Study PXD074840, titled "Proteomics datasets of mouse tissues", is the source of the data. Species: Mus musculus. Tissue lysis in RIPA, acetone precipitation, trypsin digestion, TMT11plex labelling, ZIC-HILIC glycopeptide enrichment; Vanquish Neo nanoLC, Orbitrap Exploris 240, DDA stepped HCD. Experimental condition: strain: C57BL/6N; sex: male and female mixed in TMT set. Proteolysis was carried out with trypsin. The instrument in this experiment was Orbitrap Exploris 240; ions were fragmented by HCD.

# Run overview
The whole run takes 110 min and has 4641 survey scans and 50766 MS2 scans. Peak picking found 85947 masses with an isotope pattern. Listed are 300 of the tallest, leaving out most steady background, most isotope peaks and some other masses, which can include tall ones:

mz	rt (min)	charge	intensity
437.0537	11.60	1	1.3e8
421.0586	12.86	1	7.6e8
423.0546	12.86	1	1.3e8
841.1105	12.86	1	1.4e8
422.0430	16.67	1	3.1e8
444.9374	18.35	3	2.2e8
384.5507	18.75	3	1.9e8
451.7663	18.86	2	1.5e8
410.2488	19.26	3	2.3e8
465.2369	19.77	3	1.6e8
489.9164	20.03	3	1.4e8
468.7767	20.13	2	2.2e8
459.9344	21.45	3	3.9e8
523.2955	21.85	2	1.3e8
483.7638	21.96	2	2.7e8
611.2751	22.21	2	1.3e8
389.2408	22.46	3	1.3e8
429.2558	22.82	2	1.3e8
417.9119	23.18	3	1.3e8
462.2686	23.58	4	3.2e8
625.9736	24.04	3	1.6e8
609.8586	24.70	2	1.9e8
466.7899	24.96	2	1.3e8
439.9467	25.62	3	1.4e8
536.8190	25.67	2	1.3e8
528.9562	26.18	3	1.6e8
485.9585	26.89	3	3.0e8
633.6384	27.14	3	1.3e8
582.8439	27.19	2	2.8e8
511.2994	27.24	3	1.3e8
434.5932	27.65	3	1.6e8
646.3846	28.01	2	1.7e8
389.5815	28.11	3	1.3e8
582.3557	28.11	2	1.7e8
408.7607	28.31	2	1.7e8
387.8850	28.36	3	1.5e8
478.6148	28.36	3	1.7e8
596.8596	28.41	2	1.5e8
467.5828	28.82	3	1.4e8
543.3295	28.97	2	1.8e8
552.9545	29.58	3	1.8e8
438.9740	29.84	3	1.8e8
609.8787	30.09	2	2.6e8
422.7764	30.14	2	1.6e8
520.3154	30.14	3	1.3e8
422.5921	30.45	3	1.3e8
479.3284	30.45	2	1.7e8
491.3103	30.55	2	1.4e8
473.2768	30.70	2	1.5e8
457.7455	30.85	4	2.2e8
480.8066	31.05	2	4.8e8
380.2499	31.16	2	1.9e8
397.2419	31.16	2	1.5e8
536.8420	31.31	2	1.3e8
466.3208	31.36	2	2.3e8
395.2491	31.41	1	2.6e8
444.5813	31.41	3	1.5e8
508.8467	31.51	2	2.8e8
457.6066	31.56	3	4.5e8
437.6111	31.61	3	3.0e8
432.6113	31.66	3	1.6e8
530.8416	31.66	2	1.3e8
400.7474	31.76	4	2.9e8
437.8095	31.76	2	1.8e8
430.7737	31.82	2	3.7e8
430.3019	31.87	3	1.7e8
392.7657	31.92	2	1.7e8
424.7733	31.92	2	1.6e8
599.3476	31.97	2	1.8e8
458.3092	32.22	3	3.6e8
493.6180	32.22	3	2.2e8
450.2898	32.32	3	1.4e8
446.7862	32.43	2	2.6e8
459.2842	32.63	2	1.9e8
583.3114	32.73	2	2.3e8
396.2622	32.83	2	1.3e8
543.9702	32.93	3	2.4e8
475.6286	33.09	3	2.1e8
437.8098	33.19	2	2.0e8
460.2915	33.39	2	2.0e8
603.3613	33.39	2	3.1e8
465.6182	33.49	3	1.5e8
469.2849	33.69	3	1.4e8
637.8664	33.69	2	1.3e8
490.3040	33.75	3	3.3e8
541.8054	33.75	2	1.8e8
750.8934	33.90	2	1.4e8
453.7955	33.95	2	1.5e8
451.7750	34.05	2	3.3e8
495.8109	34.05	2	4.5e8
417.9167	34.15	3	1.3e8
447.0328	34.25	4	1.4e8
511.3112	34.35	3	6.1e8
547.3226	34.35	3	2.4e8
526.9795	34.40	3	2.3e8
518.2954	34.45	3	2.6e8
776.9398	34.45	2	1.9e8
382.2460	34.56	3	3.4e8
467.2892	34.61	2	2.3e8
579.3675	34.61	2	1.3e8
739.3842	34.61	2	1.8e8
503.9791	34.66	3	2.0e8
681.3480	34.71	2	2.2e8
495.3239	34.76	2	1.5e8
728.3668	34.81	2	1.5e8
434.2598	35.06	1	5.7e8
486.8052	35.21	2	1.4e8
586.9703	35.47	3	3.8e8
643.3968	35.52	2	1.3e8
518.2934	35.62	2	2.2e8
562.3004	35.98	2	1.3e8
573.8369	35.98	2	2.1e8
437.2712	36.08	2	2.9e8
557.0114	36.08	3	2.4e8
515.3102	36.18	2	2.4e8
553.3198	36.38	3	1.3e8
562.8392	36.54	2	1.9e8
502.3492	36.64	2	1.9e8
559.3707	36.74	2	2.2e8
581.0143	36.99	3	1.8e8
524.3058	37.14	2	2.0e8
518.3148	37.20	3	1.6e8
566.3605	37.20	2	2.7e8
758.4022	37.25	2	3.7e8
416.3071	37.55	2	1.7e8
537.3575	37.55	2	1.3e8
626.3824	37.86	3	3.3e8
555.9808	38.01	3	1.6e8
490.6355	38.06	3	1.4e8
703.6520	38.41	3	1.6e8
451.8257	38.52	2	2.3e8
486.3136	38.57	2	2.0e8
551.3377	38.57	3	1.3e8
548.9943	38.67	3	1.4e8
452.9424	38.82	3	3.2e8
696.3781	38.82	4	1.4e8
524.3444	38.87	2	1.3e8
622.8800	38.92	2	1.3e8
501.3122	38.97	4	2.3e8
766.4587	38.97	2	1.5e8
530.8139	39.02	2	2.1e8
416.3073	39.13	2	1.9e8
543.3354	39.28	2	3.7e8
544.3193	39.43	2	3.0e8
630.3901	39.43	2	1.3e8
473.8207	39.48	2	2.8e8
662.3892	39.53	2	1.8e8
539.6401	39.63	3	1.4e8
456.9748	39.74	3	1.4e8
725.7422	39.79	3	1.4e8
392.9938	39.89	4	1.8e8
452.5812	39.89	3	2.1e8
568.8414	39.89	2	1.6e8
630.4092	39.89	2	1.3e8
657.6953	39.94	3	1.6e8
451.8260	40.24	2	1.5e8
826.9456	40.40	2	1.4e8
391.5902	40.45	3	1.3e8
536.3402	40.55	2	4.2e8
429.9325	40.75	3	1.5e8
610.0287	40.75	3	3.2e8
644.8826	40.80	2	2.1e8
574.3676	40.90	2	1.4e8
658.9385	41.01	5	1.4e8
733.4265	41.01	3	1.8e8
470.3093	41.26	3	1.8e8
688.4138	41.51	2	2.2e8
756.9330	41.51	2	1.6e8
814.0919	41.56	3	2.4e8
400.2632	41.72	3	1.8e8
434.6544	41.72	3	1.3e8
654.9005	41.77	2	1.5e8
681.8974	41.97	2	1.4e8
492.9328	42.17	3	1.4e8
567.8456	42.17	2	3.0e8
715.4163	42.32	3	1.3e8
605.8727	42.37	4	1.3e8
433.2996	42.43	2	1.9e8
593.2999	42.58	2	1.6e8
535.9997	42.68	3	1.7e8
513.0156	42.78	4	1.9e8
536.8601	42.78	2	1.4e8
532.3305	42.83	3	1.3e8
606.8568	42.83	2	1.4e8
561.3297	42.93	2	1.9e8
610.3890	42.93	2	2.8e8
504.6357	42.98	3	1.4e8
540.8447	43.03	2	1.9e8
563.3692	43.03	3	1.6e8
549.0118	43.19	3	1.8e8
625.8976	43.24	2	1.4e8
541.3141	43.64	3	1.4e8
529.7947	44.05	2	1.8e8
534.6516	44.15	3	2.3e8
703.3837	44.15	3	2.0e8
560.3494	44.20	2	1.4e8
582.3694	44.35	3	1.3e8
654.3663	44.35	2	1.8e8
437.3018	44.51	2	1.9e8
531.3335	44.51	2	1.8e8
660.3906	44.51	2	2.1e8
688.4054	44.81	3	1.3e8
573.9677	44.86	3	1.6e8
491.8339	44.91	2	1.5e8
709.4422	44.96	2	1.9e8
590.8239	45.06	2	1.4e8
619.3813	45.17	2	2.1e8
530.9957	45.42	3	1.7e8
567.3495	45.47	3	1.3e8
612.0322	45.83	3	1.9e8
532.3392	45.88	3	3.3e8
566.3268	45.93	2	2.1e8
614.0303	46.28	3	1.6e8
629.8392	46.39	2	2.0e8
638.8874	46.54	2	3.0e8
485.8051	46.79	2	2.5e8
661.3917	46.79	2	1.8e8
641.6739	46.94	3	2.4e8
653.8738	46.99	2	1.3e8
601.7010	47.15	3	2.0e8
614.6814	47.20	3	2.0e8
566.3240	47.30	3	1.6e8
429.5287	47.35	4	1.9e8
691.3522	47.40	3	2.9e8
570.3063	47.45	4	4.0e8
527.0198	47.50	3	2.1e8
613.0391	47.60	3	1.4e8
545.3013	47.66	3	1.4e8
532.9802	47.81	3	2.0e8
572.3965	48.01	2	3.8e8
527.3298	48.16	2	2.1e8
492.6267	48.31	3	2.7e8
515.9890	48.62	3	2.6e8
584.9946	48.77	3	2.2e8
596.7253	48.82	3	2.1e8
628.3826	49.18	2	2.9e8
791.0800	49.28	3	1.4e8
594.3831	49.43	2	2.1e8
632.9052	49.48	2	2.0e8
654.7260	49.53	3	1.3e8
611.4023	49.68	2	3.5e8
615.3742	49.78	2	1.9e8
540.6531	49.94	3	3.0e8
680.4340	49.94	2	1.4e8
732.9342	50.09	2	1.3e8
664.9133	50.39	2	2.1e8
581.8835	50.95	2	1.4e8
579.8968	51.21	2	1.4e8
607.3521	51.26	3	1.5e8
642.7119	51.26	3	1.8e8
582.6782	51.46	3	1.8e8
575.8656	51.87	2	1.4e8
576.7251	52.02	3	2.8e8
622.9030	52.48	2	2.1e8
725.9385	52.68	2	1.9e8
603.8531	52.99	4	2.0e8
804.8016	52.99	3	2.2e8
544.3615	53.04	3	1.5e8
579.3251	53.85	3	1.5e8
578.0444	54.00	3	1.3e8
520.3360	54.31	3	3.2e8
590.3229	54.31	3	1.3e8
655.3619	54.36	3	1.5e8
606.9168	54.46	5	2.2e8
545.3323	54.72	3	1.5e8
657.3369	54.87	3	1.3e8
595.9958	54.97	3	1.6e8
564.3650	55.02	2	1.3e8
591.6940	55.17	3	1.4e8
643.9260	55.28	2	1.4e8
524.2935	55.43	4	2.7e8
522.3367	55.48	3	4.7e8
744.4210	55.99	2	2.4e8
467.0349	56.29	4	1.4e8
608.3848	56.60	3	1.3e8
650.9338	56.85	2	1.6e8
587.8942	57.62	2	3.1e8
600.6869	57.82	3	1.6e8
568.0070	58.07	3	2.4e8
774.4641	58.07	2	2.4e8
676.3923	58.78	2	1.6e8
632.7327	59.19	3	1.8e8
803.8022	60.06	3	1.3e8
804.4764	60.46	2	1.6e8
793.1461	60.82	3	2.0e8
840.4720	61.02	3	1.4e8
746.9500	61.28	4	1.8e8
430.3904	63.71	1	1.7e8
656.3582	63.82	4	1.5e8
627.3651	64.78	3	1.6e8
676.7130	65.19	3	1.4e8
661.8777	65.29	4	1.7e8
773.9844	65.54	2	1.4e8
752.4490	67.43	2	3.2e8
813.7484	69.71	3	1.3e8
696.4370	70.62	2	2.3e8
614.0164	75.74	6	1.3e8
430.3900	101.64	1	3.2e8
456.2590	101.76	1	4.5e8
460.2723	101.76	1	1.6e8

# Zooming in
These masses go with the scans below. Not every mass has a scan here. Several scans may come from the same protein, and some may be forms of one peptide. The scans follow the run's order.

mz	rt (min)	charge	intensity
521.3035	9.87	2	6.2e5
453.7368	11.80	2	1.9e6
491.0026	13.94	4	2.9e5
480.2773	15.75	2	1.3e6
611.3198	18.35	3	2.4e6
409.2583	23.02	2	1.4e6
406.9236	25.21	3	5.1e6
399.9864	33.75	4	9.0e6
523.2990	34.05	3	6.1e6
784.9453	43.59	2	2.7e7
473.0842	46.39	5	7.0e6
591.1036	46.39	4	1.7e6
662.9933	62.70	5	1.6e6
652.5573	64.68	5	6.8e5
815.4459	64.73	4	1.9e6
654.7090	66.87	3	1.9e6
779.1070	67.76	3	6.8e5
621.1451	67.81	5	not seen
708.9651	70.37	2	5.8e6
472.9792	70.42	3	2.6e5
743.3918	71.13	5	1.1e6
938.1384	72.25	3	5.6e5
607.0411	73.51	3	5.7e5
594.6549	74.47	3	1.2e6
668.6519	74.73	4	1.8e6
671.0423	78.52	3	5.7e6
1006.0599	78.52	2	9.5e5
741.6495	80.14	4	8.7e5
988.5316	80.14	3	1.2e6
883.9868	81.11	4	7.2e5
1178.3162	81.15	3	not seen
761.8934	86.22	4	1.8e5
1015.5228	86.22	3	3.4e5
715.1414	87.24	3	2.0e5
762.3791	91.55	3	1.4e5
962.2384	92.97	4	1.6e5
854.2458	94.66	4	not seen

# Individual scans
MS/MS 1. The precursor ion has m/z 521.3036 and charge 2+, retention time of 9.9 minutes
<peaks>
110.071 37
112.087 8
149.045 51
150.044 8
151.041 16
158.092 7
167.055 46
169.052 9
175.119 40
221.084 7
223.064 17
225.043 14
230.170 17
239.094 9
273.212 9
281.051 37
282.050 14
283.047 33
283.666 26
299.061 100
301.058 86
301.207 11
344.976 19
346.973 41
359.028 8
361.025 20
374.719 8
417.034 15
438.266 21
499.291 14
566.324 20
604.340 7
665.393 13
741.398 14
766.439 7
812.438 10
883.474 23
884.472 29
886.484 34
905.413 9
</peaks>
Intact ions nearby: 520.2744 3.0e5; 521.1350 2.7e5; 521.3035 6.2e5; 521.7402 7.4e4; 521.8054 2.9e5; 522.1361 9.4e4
Possible identities:
#1 [+229.1629]-AHQVTTR 99%
Source protein: Dynamin-like GTPase OPA1, mitochondrial (Opa1, P58281)
Identified fragments:
m/z 175.119: y1
m/z 604.340: y5
m/z 741.398: y6
m/z 301.207: b1
m/z 438.266: b2
m/z 566.324: b3
m/z 665.393: b4
m/z 766.439: b5
m/z 158.092: y1-NH3
m/z 374.719: b5-H2O++
m/z 273.212: a1
m/z 110.071: imm. H
m/z 112.087: imm. R-NH3
m/z 230.170: cleaved tag

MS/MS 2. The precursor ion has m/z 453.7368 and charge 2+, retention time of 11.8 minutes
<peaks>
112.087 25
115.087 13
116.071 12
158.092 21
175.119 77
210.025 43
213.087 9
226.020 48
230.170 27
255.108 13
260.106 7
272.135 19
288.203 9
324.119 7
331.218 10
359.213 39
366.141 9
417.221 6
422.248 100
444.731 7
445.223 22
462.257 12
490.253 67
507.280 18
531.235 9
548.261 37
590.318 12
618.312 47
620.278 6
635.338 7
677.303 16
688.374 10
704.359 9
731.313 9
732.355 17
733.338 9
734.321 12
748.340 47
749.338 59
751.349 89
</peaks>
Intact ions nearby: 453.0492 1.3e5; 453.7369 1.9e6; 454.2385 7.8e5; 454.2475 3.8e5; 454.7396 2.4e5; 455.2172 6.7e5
Possible identities: no reliable match

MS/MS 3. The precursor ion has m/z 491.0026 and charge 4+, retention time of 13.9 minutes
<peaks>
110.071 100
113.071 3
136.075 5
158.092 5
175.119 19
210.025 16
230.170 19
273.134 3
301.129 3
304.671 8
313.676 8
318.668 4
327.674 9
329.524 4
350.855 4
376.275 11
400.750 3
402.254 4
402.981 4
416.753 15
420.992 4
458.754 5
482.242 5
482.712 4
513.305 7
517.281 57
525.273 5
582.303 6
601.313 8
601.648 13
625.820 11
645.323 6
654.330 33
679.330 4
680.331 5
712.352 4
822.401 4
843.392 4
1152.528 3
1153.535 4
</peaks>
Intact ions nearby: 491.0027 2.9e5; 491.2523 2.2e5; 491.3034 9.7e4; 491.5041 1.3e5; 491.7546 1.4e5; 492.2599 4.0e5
Possible identities:
#1 [+229.1629]-ATDHGSESDK[+229.1629]HYR 99%
Source protein: Dynamin-like GTPase OPA1, mitochondrial (Opa1, P58281)
Identified fragments:
m/z 175.119: y1
m/z 416.753: y4++
m/z 582.303: y7++
m/z 625.820: y8++
m/z 482.242: y10+++
m/z 402.254: b2
m/z 517.281: b3
m/z 327.674: b4++
m/z 158.092: y1-NH3
m/z 645.323: y9-H2O++
m/z 318.668: b4-H2O++
m/z 654.330: parent+++
m/z 273.134: int HY-CO
m/z 301.129: int HY
m/z 110.071: imm. H
m/z 136.075: imm. Y
m/z 230.170: cleaved tag

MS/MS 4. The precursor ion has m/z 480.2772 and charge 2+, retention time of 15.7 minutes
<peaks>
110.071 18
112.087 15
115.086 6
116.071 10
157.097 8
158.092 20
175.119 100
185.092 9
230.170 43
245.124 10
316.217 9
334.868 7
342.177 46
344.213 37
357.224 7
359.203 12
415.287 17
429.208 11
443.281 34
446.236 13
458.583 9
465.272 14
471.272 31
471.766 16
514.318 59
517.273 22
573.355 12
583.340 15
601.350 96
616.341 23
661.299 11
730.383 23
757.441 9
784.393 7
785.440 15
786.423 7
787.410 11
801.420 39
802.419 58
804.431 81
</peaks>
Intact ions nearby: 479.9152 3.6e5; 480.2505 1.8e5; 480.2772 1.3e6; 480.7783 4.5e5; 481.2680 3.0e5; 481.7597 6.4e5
Possible identities:
#1 [+229.1629]-NVASPSR 99%
Source protein: Dynamin-like GTPase OPA1, mitochondrial (Opa1, P58281)
Identified fragments:
m/z 175.119: y1
m/z 359.203: y3
m/z 446.236: y4
m/z 517.273: y5
m/z 616.341: y6
m/z 344.213: b1
m/z 443.281: b2
m/z 514.318: b3
m/z 601.350: b4
m/z 785.440: b6
m/z 158.092: y1-NH3
m/z 245.124: y2-NH3
m/z 342.177: y3-NH3
m/z 429.208: y4-NH3
m/z 583.340: b4-H2O
m/z 316.217: a1
m/z 415.287: a2
m/z 573.355: a4
m/z 757.441: a6
m/z 471.272: parent-H2O++
m/z 471.766: parent-NH3++
m/z 157.097: int SP-CO
m/z 185.092: int SP
m/z 112.087: imm. R-NH3
m/z 230.170: cleaved tag

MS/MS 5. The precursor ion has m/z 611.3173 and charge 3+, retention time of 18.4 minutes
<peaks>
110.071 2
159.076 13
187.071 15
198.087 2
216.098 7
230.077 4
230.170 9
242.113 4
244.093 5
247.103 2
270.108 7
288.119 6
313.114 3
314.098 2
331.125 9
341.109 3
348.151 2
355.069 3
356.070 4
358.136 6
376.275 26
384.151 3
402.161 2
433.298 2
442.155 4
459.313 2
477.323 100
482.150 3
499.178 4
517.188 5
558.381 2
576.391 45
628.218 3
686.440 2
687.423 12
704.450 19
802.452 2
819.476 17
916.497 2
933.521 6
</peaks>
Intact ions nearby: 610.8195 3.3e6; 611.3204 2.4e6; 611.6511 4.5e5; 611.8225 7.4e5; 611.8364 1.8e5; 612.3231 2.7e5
Possible identities:
#1 [+229.1629]-TQEQC[+57.0215]VHNETK[+229.1629] 60%
#2 anything else 40%
Source protein: Dynamin-like GTPase OPA1, mitochondrial (Opa1, P58281), if the peptide is right
Identified fragments:
m/z 376.275: y1
m/z 477.323: y2
m/z 459.313: y2-H2O
m/z 110.071: imm. H
m/z 230.170: cleaved tag

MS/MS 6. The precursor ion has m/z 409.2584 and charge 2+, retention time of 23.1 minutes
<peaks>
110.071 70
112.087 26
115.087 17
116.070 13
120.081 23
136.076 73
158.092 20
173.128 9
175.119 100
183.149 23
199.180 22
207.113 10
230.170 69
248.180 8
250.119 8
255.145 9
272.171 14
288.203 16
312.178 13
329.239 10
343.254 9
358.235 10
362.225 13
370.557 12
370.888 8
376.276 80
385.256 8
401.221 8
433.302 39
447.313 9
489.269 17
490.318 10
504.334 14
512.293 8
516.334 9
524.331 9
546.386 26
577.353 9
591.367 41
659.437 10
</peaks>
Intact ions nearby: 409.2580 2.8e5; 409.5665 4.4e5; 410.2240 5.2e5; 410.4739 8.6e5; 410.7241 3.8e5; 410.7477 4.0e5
Possible identities: not identified

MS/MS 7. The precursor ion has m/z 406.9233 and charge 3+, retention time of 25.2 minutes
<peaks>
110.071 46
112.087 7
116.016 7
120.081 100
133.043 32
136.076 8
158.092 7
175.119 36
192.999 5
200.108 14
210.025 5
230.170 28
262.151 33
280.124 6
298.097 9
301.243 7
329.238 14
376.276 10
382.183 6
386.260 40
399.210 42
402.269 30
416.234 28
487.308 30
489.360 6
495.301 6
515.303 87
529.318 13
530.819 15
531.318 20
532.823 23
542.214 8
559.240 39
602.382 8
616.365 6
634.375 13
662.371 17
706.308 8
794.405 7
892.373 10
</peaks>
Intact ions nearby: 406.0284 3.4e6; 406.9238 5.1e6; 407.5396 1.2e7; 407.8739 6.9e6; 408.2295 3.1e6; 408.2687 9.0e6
Possible identities:
#1 [+229.1629]-ADLASK[+229.1629]R 90%
Source protein: Ras-related protein Rab-5C (Rab5c, P35278)
Identified fragments:
m/z 175.119: y1
m/z 402.269: y5++
m/z 416.234: b2
m/z 529.318: b3
m/z 158.092: y1-NH3
m/z 602.382: y3-NH3
m/z 112.087: imm. R-NH3
m/z 230.170: cleaved tag
Probably co-isolated: [+229.1629]-VGEFC[+57.0215]HSR, 3+, precursor 407.54. Ions: y2 262.151, b2 386.260, y3 399.210, b3 515.303, y4 559.240, b4 662.371, y5 706.308, y7 892.373

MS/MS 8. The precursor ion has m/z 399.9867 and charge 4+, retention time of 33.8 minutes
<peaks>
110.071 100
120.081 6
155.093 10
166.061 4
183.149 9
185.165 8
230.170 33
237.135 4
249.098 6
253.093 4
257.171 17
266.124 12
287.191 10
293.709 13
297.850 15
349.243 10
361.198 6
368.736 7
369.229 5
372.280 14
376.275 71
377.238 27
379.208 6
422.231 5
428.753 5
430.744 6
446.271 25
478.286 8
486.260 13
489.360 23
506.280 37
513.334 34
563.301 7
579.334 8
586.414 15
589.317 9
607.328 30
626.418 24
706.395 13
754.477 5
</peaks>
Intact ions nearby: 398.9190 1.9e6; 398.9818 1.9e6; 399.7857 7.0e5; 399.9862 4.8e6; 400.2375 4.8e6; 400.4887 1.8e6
Possible identities:
#1 [+229.1629]-FETVHQIHK[+229.1629] 99%
Source protein: 55 kDa erythrocyte membrane protein (Mpp1, P70290)
Identified fragments:
m/z 376.275: y1
m/z 513.334: y2
m/z 257.171: y2++
m/z 626.418: y3
m/z 754.477: y4
m/z 446.271: y5++
m/z 297.850: y5+++
m/z 377.238: b1
m/z 506.280: b2
m/z 607.328: b3
m/z 706.395: b4
m/z 422.231: b5++
m/z 486.260: b6++
m/z 369.229: y4-NH3++
m/z 589.317: b3-H2O
m/z 349.243: a1
m/z 478.286: a2
m/z 579.334: a3
m/z 237.135: int VH
m/z 266.124: int HQ
m/z 379.208: int HQI
m/z 110.071: imm. H
m/z 120.081: imm. F
m/z 230.170: cleaved tag

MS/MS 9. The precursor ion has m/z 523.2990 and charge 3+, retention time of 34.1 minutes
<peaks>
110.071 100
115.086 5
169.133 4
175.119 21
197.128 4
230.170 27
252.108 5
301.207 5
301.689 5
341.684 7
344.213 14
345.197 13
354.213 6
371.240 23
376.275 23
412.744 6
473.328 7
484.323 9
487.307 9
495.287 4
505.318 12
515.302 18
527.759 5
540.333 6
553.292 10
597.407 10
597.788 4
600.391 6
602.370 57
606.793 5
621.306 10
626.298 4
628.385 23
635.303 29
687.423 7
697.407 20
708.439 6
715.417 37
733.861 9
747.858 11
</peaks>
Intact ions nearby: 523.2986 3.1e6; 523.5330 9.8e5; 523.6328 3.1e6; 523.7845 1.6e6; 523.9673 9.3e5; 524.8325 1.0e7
Possible identities:
#1 [+229.1629]-N[+0.9840]GLLSHNPEK[+229.1629] 95%
Source protein: 55 kDa erythrocyte membrane protein (Mpp1, P70290)
Identified fragments:
m/z 376.275: y1
m/z 505.318: y2
m/z 602.370: y3
m/z 301.689: y3++
m/z 345.197: b1
m/z 515.302: b3
m/z 628.385: b4
m/z 715.417: b5
m/z 697.407: b5-H2O
m/z 487.307: a3
m/z 600.391: a4
m/z 687.423: a5
m/z 252.108: int HN
m/z 110.071: imm. H
m/z 230.170: cleaved tag

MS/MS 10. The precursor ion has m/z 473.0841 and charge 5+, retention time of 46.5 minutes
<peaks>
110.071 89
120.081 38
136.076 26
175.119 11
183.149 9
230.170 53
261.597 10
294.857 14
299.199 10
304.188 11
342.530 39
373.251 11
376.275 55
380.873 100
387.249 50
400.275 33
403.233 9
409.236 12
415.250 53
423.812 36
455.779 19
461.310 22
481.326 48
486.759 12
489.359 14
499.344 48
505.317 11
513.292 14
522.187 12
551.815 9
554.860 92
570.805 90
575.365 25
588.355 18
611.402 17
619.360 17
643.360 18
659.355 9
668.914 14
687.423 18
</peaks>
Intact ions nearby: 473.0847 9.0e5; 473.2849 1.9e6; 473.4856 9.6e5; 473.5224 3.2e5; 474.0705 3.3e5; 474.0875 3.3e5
Possible identities:
#1 [+229.1629]-GK[+229.1629]EHDDIFDK[+229.1629]LK[+229.1629] 99%
Source protein: Dynamin-like GTPase OPA1, mitochondrial (Opa1, P58281)
Identified fragments:
m/z 376.275: y1
m/z 489.359: y2
m/z 423.812: y3++
m/z 481.326: y4++
m/z 554.860: y5++
m/z 611.402: y6++
m/z 668.914: y7++
m/z 387.249: b3++
m/z 455.779: b4++
m/z 304.188: b4+++
m/z 513.292: b5++
m/z 342.530: b5+++
m/z 570.805: b6++
m/z 380.873: b6+++
m/z 110.071: imm. H
m/z 120.081: imm. F
m/z 230.170: cleaved tag

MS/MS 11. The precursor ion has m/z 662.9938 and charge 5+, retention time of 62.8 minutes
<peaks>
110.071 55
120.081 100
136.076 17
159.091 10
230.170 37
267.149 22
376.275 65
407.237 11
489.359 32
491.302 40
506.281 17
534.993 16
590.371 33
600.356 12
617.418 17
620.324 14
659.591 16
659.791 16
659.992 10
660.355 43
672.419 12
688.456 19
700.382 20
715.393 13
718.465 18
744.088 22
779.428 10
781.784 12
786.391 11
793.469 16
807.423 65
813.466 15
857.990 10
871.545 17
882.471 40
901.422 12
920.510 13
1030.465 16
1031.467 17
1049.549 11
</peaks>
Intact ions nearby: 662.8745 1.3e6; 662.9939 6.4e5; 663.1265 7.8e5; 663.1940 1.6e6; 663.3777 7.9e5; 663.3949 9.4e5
Possible identities:
#1 [+229.1629]-VSDK[+229.1629]EK[+229.1629]IDQLQEELLHTQLK[+229.1629] 90%
Source protein: Dynamin-like GTPase OPA1, mitochondrial (Opa1, P58281)
Identified fragments:
m/z 376.275: y1
m/z 489.359: y2
m/z 617.418: y3
m/z 718.465: y4
m/z 534.993: b8+++
m/z 744.088: b13+++
m/z 781.784: b14+++
m/z 793.469: b8-NH3++
m/z 659.591: parent-NH3^5
m/z 110.071: imm. H
m/z 230.170: cleaved tag
m/z 659.791: parent-NH3^5 iso1
m/z 659.992: parent-NH3^5 iso2

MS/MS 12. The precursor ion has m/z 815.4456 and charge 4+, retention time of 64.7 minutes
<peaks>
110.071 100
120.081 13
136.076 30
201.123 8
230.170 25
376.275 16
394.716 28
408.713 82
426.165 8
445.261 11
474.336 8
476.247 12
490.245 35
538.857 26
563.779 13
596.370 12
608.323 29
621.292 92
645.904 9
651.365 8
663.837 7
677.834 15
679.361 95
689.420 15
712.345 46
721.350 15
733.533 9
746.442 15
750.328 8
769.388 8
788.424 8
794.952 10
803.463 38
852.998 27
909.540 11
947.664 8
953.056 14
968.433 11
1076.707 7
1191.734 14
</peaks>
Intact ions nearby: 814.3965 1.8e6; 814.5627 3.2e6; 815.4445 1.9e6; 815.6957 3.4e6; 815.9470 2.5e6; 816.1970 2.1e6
Possible identities:
#1 [+229.1629]-SQYAHYFDLSLVNNSVDETLK[+229.1629]K[+229.1629] 99%
Source protein: 55 kDa erythrocyte membrane protein (Mpp1, P70290)
Identified fragments:
m/z 376.275: y1
m/z 733.533: y2
m/z 947.664: y4
m/z 474.336: y4++
m/z 1076.707: y5
m/z 538.857: y5++
m/z 1191.734: y6
m/z 596.370: y6++
m/z 645.904: y7++
m/z 689.420: y8++
m/z 746.442: y9++
m/z 803.463: y10++
m/z 852.998: y11++
m/z 909.540: y12++
m/z 953.056: y13++
m/z 445.261: b2
m/z 608.323: b3
m/z 679.361: b4
m/z 408.713: b5++
m/z 490.245: b6++
m/z 563.779: b7++
m/z 621.292: b8++
m/z 677.834: b9++
m/z 721.350: b10++
m/z 794.952: y10-NH3++
m/z 712.345: b10-H2O++
m/z 651.365: a4
m/z 201.123: int LS
m/z 426.165: int YFD
m/z 110.071: imm. H
m/z 120.081: imm. F
m/z 136.076: imm. Y
m/z 230.170: cleaved tag

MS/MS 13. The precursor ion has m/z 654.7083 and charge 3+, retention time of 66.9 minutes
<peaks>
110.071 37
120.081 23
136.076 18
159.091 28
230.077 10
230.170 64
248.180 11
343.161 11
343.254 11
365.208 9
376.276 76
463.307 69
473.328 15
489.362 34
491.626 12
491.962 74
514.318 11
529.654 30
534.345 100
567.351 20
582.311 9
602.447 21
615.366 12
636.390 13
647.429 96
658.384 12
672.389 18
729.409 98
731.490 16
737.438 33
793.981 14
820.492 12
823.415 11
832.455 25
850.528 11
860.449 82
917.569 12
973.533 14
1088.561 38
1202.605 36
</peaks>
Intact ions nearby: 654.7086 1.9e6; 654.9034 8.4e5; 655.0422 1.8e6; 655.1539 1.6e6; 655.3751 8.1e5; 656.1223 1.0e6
Possible identities:
#1 [+229.1629]-IGNTGGMLDNILASK[+229.1629] 99%
Source protein: ATP-citrate synthase (Acly, Q91V92)
Identified fragments:
m/z 376.276: y1
m/z 463.307: y2
m/z 534.345: y3
m/z 647.429: y4
m/z 343.254: b1
m/z 514.318: b3
m/z 615.366: b4
m/z 672.389: b5
m/z 729.409: b6
m/z 860.449: b7
m/z 973.533: b8
m/z 1088.561: b9
m/z 1202.605: b10
m/z 832.455: a7
m/z 230.077: int DN
m/z 343.161: int LDN
m/z 230.170: cleaved tag

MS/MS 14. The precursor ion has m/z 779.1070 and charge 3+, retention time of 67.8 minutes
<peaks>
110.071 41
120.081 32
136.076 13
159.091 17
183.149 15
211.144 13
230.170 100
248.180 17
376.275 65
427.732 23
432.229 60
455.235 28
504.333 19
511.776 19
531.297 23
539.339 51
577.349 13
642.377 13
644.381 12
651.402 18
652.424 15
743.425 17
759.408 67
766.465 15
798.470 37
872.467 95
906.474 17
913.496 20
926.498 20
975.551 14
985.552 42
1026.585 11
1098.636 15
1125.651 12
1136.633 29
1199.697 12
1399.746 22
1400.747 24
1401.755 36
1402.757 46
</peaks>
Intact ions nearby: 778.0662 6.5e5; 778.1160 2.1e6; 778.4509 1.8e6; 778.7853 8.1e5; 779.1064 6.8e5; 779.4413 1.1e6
Possible identities:
#1 [+229.1629]-ANLGGTEILTPLC[+57.0215]NIYK[+229.1629] 99%
Source protein: von Willebrand factor A domain-containing protein 5A (Vwa5a, Q99KC8)
Identified fragments:
m/z 376.275: y1
m/z 539.339: y2
m/z 652.424: y3
m/z 766.465: y4
m/z 926.498: y5
m/z 1136.633: y7
m/z 642.377: b5
m/z 743.425: b6
m/z 872.467: b7
m/z 985.552: b8
m/z 1098.636: b9
m/z 455.235: y5-NH3++
m/z 511.776: y6-NH3++
m/z 136.076: imm. Y
m/z 230.170: cleaved tag
Probably co-isolated: [+229.1629]-SDVLDFFQK[+229.1629], 2+, precursor 778.94. Ions: b2 432.229, y2 504.333, b3 531.297, b4 644.381, y3 651.402, b5 759.408, y4 798.470, b6 906.474, y5 913.496, y6 1026.585, y7 1125.651

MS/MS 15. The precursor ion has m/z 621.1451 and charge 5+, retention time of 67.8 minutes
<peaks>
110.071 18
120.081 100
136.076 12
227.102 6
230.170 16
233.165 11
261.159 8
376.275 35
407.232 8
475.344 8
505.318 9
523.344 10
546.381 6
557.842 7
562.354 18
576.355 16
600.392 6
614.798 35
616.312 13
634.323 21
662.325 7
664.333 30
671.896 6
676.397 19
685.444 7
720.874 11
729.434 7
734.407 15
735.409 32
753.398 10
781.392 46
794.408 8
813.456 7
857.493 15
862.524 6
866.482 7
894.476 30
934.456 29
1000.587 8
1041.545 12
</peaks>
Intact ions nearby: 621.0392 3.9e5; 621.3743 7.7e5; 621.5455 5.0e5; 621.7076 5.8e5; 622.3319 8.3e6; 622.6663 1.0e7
Possible identities:
#1 [+229.1629]-K[+229.1629]HLNYVEFTQFLQELQLEHAR 60%
#2 anything else 40%
Source protein: Electrogenic aspartate/glutamate antiporter SLC25A12, mitochondrial (Slc25a12, Q8BH59), if the peptide is right
Identified fragments:
m/z 753.398: y6
m/z 866.482: y7
m/z 557.842: b5++
m/z 671.896: b7++
m/z 110.071: imm. H
m/z 120.081: imm. F
m/z 136.076: imm. Y
m/z 230.170: cleaved tag
Probably co-isolated: [+229.1629]-SDTTFLFLVGQDDHNWK[+229.1629], 4+, precursor 621.08. Ions: y1 376.275, y2 562.354, b4 634.323, y3 676.397, b5 781.392, y4 813.456, b6 894.476, b7 1041.545

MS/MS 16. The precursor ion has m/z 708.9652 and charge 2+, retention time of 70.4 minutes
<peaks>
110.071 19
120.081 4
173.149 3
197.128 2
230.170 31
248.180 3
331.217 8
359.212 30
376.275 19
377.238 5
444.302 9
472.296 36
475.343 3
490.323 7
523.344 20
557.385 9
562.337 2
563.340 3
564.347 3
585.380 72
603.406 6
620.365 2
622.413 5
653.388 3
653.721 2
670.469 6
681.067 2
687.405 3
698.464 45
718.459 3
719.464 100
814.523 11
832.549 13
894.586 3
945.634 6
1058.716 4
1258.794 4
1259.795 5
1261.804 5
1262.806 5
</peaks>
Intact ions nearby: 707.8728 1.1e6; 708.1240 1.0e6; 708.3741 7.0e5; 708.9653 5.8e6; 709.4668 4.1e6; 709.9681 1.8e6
Possible identities:
#1 [+229.1629]-EILIPVFK[+229.1629] 99%
Source protein: ATP-citrate synthase (Acly, Q91V92)
Identified fragments:
m/z 376.275: y1
m/z 523.344: y2
m/z 622.413: y3
m/z 719.464: y4
m/z 832.549: y5
m/z 945.634: y6
m/z 1058.716: y7
m/z 359.212: b1
m/z 472.296: b2
m/z 585.380: b3
m/z 698.464: b4
m/z 894.586: b6
m/z 331.217: a1
m/z 444.302: a2
m/z 557.385: a3
m/z 670.469: a4
m/z 197.128: int PV
m/z 120.081: imm. F
m/z 230.170: cleaved tag

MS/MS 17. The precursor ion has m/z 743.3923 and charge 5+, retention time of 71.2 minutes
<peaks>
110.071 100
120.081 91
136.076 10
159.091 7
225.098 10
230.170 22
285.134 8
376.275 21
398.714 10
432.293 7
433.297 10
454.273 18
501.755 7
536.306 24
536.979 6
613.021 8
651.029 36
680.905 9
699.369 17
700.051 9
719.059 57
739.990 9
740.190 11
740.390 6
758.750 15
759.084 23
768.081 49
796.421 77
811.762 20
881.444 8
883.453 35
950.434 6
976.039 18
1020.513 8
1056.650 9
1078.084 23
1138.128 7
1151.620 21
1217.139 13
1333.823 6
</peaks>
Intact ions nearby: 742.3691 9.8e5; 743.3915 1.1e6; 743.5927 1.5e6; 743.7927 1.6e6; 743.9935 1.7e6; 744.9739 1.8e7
Possible identities:
#1 [+229.1629]-EGK[+229.1629]DK[+229.1629]DFTLNDFGFMIFHSPYC[+57.0215]K[+229.1629] 99%
Source protein: Hydroxymethylglutaryl-CoA synthase, cytoplasmic (Hmgcs1, Q8JZK9)
Identified fragments:
m/z 376.275: y1
m/z 536.306: y2
m/z 699.369: y3
m/z 796.421: y4
m/z 398.714: y4++
m/z 883.453: y5
m/z 1020.513: y6
m/z 680.905: b6++
m/z 454.273: b6+++
m/z 536.979: b8+++
m/z 976.039: b11++
m/z 651.029: b11+++
m/z 700.051: b12+++
m/z 1078.084: b13++
m/z 719.059: b13+++
m/z 1151.620: b14++
m/z 768.081: b14+++
m/z 1217.139: b15++
m/z 811.762: b15+++
m/z 501.755: y6-H2O++
m/z 739.990: parent-NH3^5
m/z 225.098: int HS
m/z 285.134: int FH
m/z 110.071: imm. H
m/z 120.081: imm. F
m/z 136.076: imm. Y
m/z 230.170: cleaved tag
m/z 740.190: parent-NH3^5 iso1
m/z 740.390: parent-NH3^5 iso2

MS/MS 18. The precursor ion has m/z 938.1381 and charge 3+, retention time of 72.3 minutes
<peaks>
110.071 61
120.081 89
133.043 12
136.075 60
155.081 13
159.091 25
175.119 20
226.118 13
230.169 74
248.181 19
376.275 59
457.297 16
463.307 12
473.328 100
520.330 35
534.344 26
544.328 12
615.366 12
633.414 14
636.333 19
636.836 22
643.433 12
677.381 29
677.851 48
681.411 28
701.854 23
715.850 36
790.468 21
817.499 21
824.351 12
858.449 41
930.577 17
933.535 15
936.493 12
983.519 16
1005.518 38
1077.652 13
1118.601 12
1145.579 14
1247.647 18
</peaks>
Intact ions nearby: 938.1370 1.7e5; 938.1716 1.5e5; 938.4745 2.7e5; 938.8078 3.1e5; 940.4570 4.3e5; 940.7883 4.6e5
Possible identities:
#1 [+229.1629]-NISANEFLEFGSYQGNMFGTK[+229.1629] 99%
Source protein: 55 kDa erythrocyte membrane protein (Mpp1, P70290)
Identified fragments:
m/z 376.275: y1
m/z 534.344: y3
m/z 681.411: y4
m/z 983.519: y7
m/z 457.297: b2
m/z 544.328: b3
m/z 615.366: b4
m/z 858.449: b6
m/z 1005.518: b7
m/z 1118.601: b8
m/z 1247.647: b9
m/z 120.081: imm. F
m/z 136.075: imm. Y
m/z 230.169: cleaved tag

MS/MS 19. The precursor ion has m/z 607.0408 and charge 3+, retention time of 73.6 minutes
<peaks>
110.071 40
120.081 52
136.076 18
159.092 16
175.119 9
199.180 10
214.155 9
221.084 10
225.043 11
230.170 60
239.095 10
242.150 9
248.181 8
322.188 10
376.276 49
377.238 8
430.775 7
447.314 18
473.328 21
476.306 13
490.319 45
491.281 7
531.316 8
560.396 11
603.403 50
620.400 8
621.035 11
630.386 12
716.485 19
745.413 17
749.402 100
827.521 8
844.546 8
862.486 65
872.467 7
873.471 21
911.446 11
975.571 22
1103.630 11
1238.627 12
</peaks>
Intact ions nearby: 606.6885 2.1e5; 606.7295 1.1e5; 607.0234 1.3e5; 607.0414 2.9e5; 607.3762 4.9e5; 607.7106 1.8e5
Possible identities:
#1 [+229.1629]-FVTGDIIQIINK[+229.1629] 99%
Source protein: 55 kDa erythrocyte membrane protein (Mpp1, P70290)
Identified fragments:
m/z 376.276: y1
m/z 490.319: y2
m/z 603.403: y3
m/z 716.485: y4
m/z 844.546: y5
m/z 377.238: b1
m/z 476.306: b2
m/z 749.402: b5
m/z 862.486: b6
m/z 975.571: b7
m/z 1103.630: b8
m/z 827.521: y5-NH3
m/z 214.155: int IQ-CO
m/z 242.150: int IQ
m/z 120.081: imm. F
m/z 230.170: cleaved tag

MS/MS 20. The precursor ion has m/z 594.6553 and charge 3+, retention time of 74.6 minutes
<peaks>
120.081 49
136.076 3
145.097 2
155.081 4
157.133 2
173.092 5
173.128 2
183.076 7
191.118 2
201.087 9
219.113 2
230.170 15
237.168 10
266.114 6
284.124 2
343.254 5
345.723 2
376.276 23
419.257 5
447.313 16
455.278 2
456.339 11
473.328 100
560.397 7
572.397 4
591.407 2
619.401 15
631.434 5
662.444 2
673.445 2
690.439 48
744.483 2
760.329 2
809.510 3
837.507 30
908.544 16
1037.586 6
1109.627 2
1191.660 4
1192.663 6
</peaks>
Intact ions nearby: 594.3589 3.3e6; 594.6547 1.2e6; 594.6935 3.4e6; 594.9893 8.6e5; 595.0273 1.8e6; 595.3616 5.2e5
Possible identities:
#1 TAMNVNEIFMAIAK[+229.1629] 99%
Source protein: Ras-related protein Rab-5C (Rab5c, P35278)
Identified fragments:
m/z 376.276: y1
m/z 447.313: y2
m/z 560.397: y3
m/z 631.434: y4
m/z 455.278: y6++
m/z 173.092: b2
m/z 760.329: b7
m/z 155.081: b2-H2O
m/z 145.097: a2
m/z 120.081: imm. F
m/z 230.170: cleaved tag

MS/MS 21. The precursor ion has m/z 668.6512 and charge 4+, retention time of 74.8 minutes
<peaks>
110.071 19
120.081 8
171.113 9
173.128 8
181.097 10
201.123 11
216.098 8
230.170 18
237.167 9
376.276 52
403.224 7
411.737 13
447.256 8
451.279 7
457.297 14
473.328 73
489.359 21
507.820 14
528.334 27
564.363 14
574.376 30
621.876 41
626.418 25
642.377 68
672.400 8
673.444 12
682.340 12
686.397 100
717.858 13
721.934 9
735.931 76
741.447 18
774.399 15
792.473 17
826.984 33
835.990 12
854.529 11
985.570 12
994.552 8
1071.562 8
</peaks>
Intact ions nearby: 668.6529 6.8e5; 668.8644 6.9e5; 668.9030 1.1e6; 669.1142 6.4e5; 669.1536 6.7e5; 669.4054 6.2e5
Possible identities:
#1 [+229.1629]-AK[+229.1629]NEILDEVISLSQVTPK[+229.1629] 99%
Source protein: Dynamin-like GTPase OPA1, mitochondrial (Opa1, P58281)
Identified fragments:
m/z 376.276: y1
m/z 473.328: y2
m/z 237.167: y2++
m/z 574.376: y3
m/z 673.444: y4
m/z 451.279: b4++
m/z 507.820: b5++
m/z 564.363: b6++
m/z 621.876: b7++
m/z 686.397: b8++
m/z 735.931: b9++
m/z 792.473: b10++
m/z 835.990: b11++
m/z 826.984: b11-H2O++
m/z 173.128: int IS-CO
m/z 201.123: int IS
m/z 216.098: int SQ
m/z 230.170: cleaved tag

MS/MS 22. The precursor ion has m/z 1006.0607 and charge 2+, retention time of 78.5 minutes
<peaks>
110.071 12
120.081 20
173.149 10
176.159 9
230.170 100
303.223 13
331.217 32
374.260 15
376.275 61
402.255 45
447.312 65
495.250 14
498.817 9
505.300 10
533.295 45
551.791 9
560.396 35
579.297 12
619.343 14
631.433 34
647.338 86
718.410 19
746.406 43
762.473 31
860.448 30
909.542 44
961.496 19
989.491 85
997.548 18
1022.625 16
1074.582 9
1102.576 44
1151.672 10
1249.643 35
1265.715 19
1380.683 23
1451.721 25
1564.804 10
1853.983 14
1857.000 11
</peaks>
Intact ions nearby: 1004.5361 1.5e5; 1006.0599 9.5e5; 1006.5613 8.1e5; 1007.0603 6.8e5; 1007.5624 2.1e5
Relative to scan 20, the neutral mass is about 229.16 Da heavier. The peaks in common include scan 20's y1, y2, y3 and y4. Moved by the same mass: scan 20's b2 to 402.255, b7 to 989.491.
Possible identities:
#1 [+229.1629]-TAMNVNEIFMAIAK[+229.1629] 99%
Source protein: Ras-related protein Rab-5C (Rab5c, P35278)
Identified fragments:
m/z 376.275: y1
m/z 447.312: y2
m/z 560.396: y3
m/z 631.433: y4
m/z 762.473: y5
m/z 909.542: y6
m/z 1022.625: y7
m/z 1151.672: y8
m/z 1265.715: y9
m/z 331.217: b1
m/z 402.255: b2
m/z 533.295: b3
m/z 647.338: b4
m/z 746.406: b5
m/z 860.448: b6
m/z 989.491: b7
m/z 1102.576: b8
m/z 1249.643: b9
m/z 1380.683: b10
m/z 1451.721: b11
m/z 1564.804: b12
m/z 303.223: a1
m/z 374.260: a2
m/z 505.300: a3
m/z 619.343: a4
m/z 718.410: a5
m/z 961.496: a7
m/z 1074.582: a8
m/z 997.548: parent-NH3++
m/z 120.081: imm. F
m/z 230.170: cleaved tag

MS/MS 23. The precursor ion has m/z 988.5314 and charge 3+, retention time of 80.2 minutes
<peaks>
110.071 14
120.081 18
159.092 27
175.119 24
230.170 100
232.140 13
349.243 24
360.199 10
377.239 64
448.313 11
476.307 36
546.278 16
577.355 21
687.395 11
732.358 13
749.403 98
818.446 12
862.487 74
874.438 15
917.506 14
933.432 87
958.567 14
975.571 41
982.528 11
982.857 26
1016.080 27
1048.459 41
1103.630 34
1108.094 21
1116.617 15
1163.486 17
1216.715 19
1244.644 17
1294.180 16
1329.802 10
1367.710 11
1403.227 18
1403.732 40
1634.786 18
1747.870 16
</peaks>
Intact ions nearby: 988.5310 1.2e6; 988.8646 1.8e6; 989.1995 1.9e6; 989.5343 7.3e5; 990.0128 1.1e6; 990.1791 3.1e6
Against scan 19, the neutral mass is about 1144.47 Da heavier. Shared peaks include scan 19's b1, b2, b5, b6, b7 and b8. Shifted by that mass: scan 19's y2 to 1634.786 (y11 here), y3 to 1747.870 (y12 here).
Possible identities:
#1 [+229.1629]-FVTGDIIQIINK[+229.1629]DDSNWWQGR 99%
Source protein: 55 kDa erythrocyte membrane protein (Mpp1, P70290)
Identified fragments:
m/z 175.119: y1
m/z 232.140: y2
m/z 360.199: y3
m/z 546.278: y4
m/z 732.358: y5
m/z 933.432: y7
m/z 1048.459: y8
m/z 1163.486: y9
m/z 1634.786: y11
m/z 1747.870: y12
m/z 874.438: y12++
m/z 1108.094: y16++
m/z 1244.644: y19++
m/z 1294.180: y20++
m/z 377.239: b1
m/z 476.307: b2
m/z 577.355: b3
m/z 749.403: b5
m/z 862.487: b6
m/z 975.571: b7
m/z 1103.630: b8
m/z 1216.715: b9
m/z 1329.802: b10
m/z 958.567: b13++
m/z 1016.080: b14++
m/z 1116.617: b16++
m/z 349.243: a1
m/z 448.313: a2
m/z 982.528: parent-H2O+++
m/z 982.857: parent-NH3+++
m/z 120.081: imm. F
m/z 159.092: imm. W
m/z 230.170: cleaved tag

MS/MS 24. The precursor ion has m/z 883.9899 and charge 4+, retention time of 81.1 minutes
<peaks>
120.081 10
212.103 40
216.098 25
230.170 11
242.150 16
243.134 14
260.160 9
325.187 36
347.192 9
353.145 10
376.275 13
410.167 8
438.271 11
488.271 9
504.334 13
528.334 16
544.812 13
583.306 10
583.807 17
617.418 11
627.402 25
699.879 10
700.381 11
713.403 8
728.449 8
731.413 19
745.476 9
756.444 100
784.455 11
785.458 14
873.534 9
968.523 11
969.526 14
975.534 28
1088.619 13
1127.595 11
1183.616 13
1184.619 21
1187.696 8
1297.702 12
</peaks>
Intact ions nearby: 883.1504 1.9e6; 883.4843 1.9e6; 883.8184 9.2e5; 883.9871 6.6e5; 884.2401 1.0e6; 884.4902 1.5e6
Possible identities:
#1 [+229.1629]-TAELSPFIVFIAPTDQGTQTEALQQLQK[+229.1629] 90%
Source protein: 55 kDa erythrocyte membrane protein (Mpp1, P70290)
Identified fragments:
m/z 376.275: y1
m/z 504.334: y2
m/z 617.418: y3
m/z 745.476: y4
m/z 873.534: y5
m/z 731.413: b5
m/z 975.534: b7
m/z 1088.619: b8
m/z 1187.696: b9
m/z 728.449: y4-NH3
m/z 713.403: b5-H2O
m/z 120.081: imm. F
m/z 230.170: cleaved tag

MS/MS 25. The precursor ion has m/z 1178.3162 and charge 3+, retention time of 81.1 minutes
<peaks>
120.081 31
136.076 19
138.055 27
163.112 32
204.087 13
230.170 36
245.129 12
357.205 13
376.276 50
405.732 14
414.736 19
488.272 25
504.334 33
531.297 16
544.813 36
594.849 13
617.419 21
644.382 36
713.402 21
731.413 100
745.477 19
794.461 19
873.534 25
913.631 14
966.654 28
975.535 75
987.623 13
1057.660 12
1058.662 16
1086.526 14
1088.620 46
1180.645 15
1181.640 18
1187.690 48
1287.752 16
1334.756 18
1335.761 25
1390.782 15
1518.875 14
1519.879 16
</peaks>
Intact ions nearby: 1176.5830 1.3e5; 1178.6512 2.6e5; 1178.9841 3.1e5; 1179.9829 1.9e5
The same neutral mass as scan 24, at another charge and at about the same time. Shared peaks include scan 24's b7, b8, b9, y1, y2, y3, y4 and y5.
Possible identities:
#1 [+229.1629]-TAELSPFIVFIAPTDQGTQTEALQQLQK[+229.1629] 99%
Source protein: 55 kDa erythrocyte membrane protein (Mpp1, P70290)
Identified fragments:
m/z 376.276: y1
m/z 504.334: y2
m/z 617.419: y3
m/z 745.477: y4
m/z 873.534: y5
m/z 1057.660: y7
m/z 1287.752: y9
m/z 531.297: b3
m/z 644.382: b4
m/z 731.413: b5
m/z 975.535: b7
m/z 1088.620: b8
m/z 1187.690: b9
m/z 1334.756: b10
m/z 1518.875: b12
m/z 713.402: b5-H2O
m/z 245.129: int PF
m/z 120.081: imm. F
m/z 230.170: cleaved tag
m/z 1058.662: y7 iso1
m/z 1335.761: b10 iso1
m/z 1519.879: b12 iso1

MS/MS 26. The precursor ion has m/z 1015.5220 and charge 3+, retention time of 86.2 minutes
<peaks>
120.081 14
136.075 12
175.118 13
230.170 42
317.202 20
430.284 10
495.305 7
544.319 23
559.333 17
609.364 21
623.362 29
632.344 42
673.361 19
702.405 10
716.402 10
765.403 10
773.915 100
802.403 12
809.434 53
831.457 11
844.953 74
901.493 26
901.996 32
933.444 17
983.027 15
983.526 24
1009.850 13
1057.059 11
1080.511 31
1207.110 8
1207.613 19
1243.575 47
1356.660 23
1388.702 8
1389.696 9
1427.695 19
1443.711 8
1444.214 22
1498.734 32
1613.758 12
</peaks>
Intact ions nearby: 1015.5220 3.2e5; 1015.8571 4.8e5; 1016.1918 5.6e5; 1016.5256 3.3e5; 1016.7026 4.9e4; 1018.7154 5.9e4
Possible identities:
#1 [+229.1629]-SISDK[+229.1629]QQWDAAIYFMEEALQGR 99%
Source protein: Dynamin-like GTPase OPA1, mitochondrial (Opa1, P58281)
Identified fragments:
m/z 175.118: y1
m/z 544.319: y5
m/z 673.361: y6
m/z 802.403: y7
m/z 933.444: y8
m/z 1080.511: y9
m/z 1243.575: y10
m/z 1356.660: y11
m/z 1427.695: y12
m/z 1498.734: y13
m/z 1613.758: y14
m/z 1207.110: y18++
m/z 317.202: b1
m/z 430.284: b2
m/z 632.344: b4
m/z 495.305: b5++
m/z 559.333: b6++
m/z 623.362: b7++
m/z 716.402: b8++
m/z 773.915: b9++
m/z 809.434: b10++
m/z 844.953: b11++
m/z 901.493: b12++
m/z 983.027: b13++
m/z 765.403: b9-NH3++
m/z 1009.850: parent-NH3+++
m/z 120.081: imm. F
m/z 136.075: imm. Y
m/z 230.170: cleaved tag
m/z 901.996: b12++ iso1
m/z 983.526: b13++ iso1
m/z 1207.613: y18++ iso1

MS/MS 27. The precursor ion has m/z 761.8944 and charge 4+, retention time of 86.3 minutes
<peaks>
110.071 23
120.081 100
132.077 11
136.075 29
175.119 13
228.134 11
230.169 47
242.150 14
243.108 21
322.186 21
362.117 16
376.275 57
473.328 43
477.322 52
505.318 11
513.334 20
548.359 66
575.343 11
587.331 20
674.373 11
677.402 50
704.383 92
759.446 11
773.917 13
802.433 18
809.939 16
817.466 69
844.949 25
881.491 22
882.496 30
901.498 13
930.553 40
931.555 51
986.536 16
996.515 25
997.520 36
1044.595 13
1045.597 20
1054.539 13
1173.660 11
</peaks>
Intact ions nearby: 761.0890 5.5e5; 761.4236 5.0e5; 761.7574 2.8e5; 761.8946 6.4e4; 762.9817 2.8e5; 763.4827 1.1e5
Same neutral mass as scan 26, at another charge and at about the same time. Shared peaks include scan 26's b9++, b11++, b12++ and y1.
Possible identities:
#1 [+229.1629]-SISDK[+229.1629]QQWDAAIYFMEEALQGR 60%
#2 anything else 40%
Source protein: Dynamin-like GTPase OPA1, mitochondrial (Opa1, P58281), if the peptide is right
Identified fragments:
m/z 175.119: y1
m/z 773.917: b9++
m/z 844.949: b11++
m/z 901.498: b12++
m/z 120.081: imm. F
m/z 136.075: imm. Y
m/z 230.169: cleaved tag
Probably co-isolated: [+229.1629]-TMLELLNQLDGFEATK[+229.1629], 3+, precursor 761.09. Ions: y1 376.275, y2 477.322, y3 548.359, b3 575.343, y4 677.402, b4 704.383, b5 817.466, y6 881.491, b6 930.553, y7 996.515, b7 1044.595

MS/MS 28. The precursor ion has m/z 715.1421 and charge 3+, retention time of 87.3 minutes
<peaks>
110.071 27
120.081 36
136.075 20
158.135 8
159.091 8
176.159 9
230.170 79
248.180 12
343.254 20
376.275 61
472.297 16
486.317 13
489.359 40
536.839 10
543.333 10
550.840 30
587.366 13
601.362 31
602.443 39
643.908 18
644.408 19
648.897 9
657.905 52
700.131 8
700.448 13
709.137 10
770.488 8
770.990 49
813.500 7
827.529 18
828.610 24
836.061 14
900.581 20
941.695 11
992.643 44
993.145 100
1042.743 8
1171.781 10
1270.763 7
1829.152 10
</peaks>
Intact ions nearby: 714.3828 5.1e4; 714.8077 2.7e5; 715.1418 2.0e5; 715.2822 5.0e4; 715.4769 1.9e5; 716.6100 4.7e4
Possible identities:
#1 [+229.1629]-IEAAK[+229.1629]ETLLLLLK[+229.1629] isolated at M+1 99%
Source protein: von Willebrand factor A domain-containing protein 5A (Vwa5a, Q99KC8)
Identified fragments:
m/z 376.275: y1
m/z 489.359: y2
m/z 602.443: y3
m/z 828.610: y5
m/z 941.695: y6
m/z 1042.743: y7
m/z 1171.781: y8
m/z 836.061: y11++
m/z 900.581: y12++
m/z 343.254: b1
m/z 472.297: b2
m/z 543.333: b3
m/z 486.317: b5++
m/z 550.840: b6++
m/z 601.362: b7++
m/z 657.905: b8++
m/z 770.990: b10++
m/z 827.529: b11++
m/z 648.897: b8-H2O++
m/z 709.137: parent-NH3+++
m/z 230.170: cleaved tag

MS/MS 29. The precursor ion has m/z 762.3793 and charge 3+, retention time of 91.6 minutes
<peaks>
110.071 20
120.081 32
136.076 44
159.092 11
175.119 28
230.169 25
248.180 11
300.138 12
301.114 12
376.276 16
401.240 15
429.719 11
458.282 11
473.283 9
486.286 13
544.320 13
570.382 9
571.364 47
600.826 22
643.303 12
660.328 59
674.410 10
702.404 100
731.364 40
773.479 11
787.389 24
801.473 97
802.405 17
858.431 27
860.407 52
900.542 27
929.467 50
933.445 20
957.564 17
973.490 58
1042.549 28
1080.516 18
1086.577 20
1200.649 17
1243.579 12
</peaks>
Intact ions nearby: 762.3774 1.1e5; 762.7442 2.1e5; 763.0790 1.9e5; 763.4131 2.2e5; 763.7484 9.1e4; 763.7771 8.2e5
Against scan 26, the neutral mass is about 759.43 Da lighter. Shared peaks include that scan's y1, y5, y7, y8, y9 and y10.
Possible identities:
#1 [+229.1629]-QQWDAAIYFMEEALQGR 99%
Source protein: Dynamin-like GTPase OPA1, mitochondrial (Opa1, P58281)
Identified fragments:
m/z 175.119: y1
m/z 473.283: y4
m/z 544.320: y5
m/z 802.405: y7
m/z 933.445: y8
m/z 1080.516: y9
m/z 1243.579: y10
m/z 643.303: y16+++
m/z 486.286: b2
m/z 787.389: b4
m/z 858.431: b5
m/z 929.467: b6
m/z 1042.549: b7
m/z 120.081: imm. F
m/z 136.076: imm. Y
m/z 159.092: imm. W
m/z 230.169: cleaved tag
Probably co-isolated: [+229.1629]-DILMVVGNEIIEAPMAWR, 3+, precursor 762.74. Ions: b2 458.282, b3 571.364, y5 660.328, b4 702.404, y6 731.364, b5 801.473, y7 860.407, b6 900.542, b7 957.564, y8 973.490, y9 1086.577, b9 1200.649

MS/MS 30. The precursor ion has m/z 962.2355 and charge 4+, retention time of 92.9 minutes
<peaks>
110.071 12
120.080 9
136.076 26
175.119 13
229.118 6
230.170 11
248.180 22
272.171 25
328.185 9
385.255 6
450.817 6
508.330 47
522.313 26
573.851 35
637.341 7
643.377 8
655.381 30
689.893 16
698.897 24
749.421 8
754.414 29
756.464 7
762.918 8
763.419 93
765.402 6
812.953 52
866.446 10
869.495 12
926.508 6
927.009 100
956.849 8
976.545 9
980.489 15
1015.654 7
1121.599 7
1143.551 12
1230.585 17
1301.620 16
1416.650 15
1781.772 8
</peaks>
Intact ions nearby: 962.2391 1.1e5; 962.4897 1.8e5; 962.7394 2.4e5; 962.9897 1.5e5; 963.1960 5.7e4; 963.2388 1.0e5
Possible identities:
#1 [+229.1629]-K[+229.1629]SLIDMYSEVLDVLSDYDASYNTQDHLPR 99%
Source protein: Dynamin-like GTPase OPA1, mitochondrial (Opa1, P58281)
Identified fragments:
m/z 175.119: y1
m/z 272.171: y2
m/z 385.255: y3
m/z 522.313: y4
m/z 637.341: y5
m/z 765.402: y6
m/z 866.446: y7
m/z 980.489: y8
m/z 1143.551: y9
m/z 1230.585: y10
m/z 1301.620: y11
m/z 1416.650: y12
m/z 1781.772: y15
m/z 450.817: b4++
m/z 1015.654: b5
m/z 508.330: b5++
m/z 573.851: b6++
m/z 655.381: b7++
m/z 698.897: b8++
m/z 763.419: b9++
m/z 812.953: b10++
m/z 869.495: b11++
m/z 927.009: b12++
m/z 976.545: b13++
m/z 689.893: b8-H2O++
m/z 754.414: b9-H2O++
m/z 229.118: int ID
m/z 328.185: int VLD
m/z 110.071: imm. H
m/z 136.076: imm. Y
m/z 230.170: cleaved tag

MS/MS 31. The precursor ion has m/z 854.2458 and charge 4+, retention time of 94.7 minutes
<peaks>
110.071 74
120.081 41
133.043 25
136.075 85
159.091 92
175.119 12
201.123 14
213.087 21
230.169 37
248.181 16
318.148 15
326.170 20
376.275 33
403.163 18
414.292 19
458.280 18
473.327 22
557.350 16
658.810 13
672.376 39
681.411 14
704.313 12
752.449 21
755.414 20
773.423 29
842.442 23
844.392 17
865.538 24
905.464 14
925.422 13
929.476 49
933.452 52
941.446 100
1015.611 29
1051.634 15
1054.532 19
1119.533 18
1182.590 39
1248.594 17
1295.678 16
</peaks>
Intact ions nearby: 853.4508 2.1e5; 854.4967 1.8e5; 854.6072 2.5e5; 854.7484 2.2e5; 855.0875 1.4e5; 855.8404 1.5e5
Possible identities:
#1 [+229.1629]-ALPSSEDLASLAPDLDK[+229.1629]ITESLSLLK[+229.1629] 60%
#2 anything else 40%
Source protein: Dynamin-like GTPase OPA1, mitochondrial (Opa1, P58281), if the peptide is right
Identified fragments:
m/z 376.275: y1
m/z 1015.611: y14++
m/z 414.292: b2
m/z 929.476: b7
m/z 230.169: cleaved tag

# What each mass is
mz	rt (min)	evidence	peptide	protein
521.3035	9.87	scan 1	[+229.1629]-AHQVTTR	Opa1
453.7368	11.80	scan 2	not assigned	-
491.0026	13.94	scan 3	[+229.1629]-ATDHGSESDK[+229.1629]HYR	Opa1
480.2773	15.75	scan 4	[+229.1629]-NVASPSR	Opa1
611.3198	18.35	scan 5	[+229.1629]-TQEQC[+57.0215]VHNETK[+229.1629] (uncertain)	Opa1, if the peptide is right
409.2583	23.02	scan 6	not assigned	-
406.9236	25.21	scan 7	[+229.1629]-ADLASK[+229.1629]R	Rab5c
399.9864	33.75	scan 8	[+229.1629]-FETVHQIHK[+229.1629]	Mpp1
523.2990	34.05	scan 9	[+229.1629]-N[+0.9840]GLLSHNPEK[+229.1629]	Mpp1
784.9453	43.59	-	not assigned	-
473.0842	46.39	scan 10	[+229.1629]-GK[+229.1629]EHDDIFDK[+229.1629]LK[+229.1629]	Opa1
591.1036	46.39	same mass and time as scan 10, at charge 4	[+229.1629]-GK[+229.1629]EHDDIFDK[+229.1629]LK[+229.1629]	Opa1
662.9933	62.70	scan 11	[+229.1629]-VSDK[+229.1629]EK[+229.1629]IDQLQEELLHTQLK[+229.1629]	Opa1
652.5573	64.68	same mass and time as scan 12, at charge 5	[+229.1629]-SQYAHYFDLSLVNNSVDETLK[+229.1629]K[+229.1629]	Mpp1
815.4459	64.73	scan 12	[+229.1629]-SQYAHYFDLSLVNNSVDETLK[+229.1629]K[+229.1629]	Mpp1
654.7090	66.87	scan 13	[+229.1629]-IGNTGGMLDNILASK[+229.1629]	Acly
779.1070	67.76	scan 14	[+229.1629]-ANLGGTEILTPLC[+57.0215]NIYK[+229.1629]	Vwa5a
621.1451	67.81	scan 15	[+229.1629]-K[+229.1629]HLNYVEFTQFLQELQLEHAR (uncertain)	Slc25a12, if the peptide is right
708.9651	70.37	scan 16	[+229.1629]-EILIPVFK[+229.1629]	Acly
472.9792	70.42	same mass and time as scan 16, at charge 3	[+229.1629]-EILIPVFK[+229.1629]	Acly
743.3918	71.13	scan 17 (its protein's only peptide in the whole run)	[+229.1629]-EGK[+229.1629]DK[+229.1629]DFTLNDFGFMIFHSPYC[+57.0215]K[+229.1629]	Hmgcs1 (rests on one peptide)
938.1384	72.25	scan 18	[+229.1629]-NISANEFLEFGSYQGNMFGTK[+229.1629]	Mpp1
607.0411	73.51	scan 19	[+229.1629]-FVTGDIIQIINK[+229.1629]	Mpp1
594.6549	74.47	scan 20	TAMNVNEIFMAIAK[+229.1629]	Rab5c
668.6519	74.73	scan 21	[+229.1629]-AK[+229.1629]NEILDEVISLSQVTPK[+229.1629]	Opa1
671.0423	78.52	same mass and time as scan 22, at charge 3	[+229.1629]-TAMNVNEIFMAIAK[+229.1629]	Rab5c
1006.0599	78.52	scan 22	[+229.1629]-TAMNVNEIFMAIAK[+229.1629]	Rab5c
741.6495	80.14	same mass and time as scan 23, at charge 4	[+229.1629]-FVTGDIIQIINK[+229.1629]DDSNWWQGR	Mpp1
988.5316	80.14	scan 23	[+229.1629]-FVTGDIIQIINK[+229.1629]DDSNWWQGR	Mpp1
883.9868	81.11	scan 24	[+229.1629]-TAELSPFIVFIAPTDQGTQTEALQQLQK[+229.1629]	Mpp1
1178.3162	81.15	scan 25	[+229.1629]-TAELSPFIVFIAPTDQGTQTEALQQLQK[+229.1629]	Mpp1
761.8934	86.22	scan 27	[+229.1629]-SISDK[+229.1629]QQWDAAIYFMEEALQGR (uncertain)	Opa1, if the peptide is right
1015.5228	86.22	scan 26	[+229.1629]-SISDK[+229.1629]QQWDAAIYFMEEALQGR	Opa1
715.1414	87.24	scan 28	[+229.1629]-IEAAK[+229.1629]ETLLLLLK[+229.1629] isolated at M+1	Vwa5a
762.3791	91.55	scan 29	[+229.1629]-QQWDAAIYFMEEALQGR	Opa1
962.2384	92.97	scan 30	[+229.1629]-K[+229.1629]SLIDMYSEVLDVLSDYDASYNTQDHLPR	Opa1
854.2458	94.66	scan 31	[+229.1629]-ALPSSEDLASLAPDLDK[+229.1629]ITESLSLLK[+229.1629] (uncertain)	Opa1, if the peptide is right

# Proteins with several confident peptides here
- Scans 1, 3, 4, 10, 11, 21, 26, 29 and 30: 9 peptides of Dynamin-like GTPase OPA1, mitochondrial (Opa1, P58281). These scans cover residues 195-207, 209-228, 262-290, 475-481, 536-542, 597-614, 690-701 and 734-755 of its 960 residues. Scans 5, 27 and 31 may belong here too.
- Scans 7, 20 and 22: 2 peptides of Ras-related protein Rab-5C (Rab5c, P35278). These scans cover residues 136-142 and 167-180 of its 216 residues.
- Scans 8, 9, 12, 18, 19, 23, 24 and 25: 7 peptides of 55 kDa erythrocyte membrane protein (Mpp1, P70290). These scans cover residues 186-206, 300-309, 342-371, 390-417 and 424-445 of its 466 residues.
- Scans 13 and 16: 2 peptides of ATP-citrate synthase (Acly, Q91V92). These scans cover residues 537-544 and 626-640 of its 1091 residues.
- Scans 14 and 28: 2 peptides of von Willebrand factor A domain-containing protein 5A (Vwa5a, Q99KC8). These scans cover residues 306-318 and 362-378 of its 793 residues.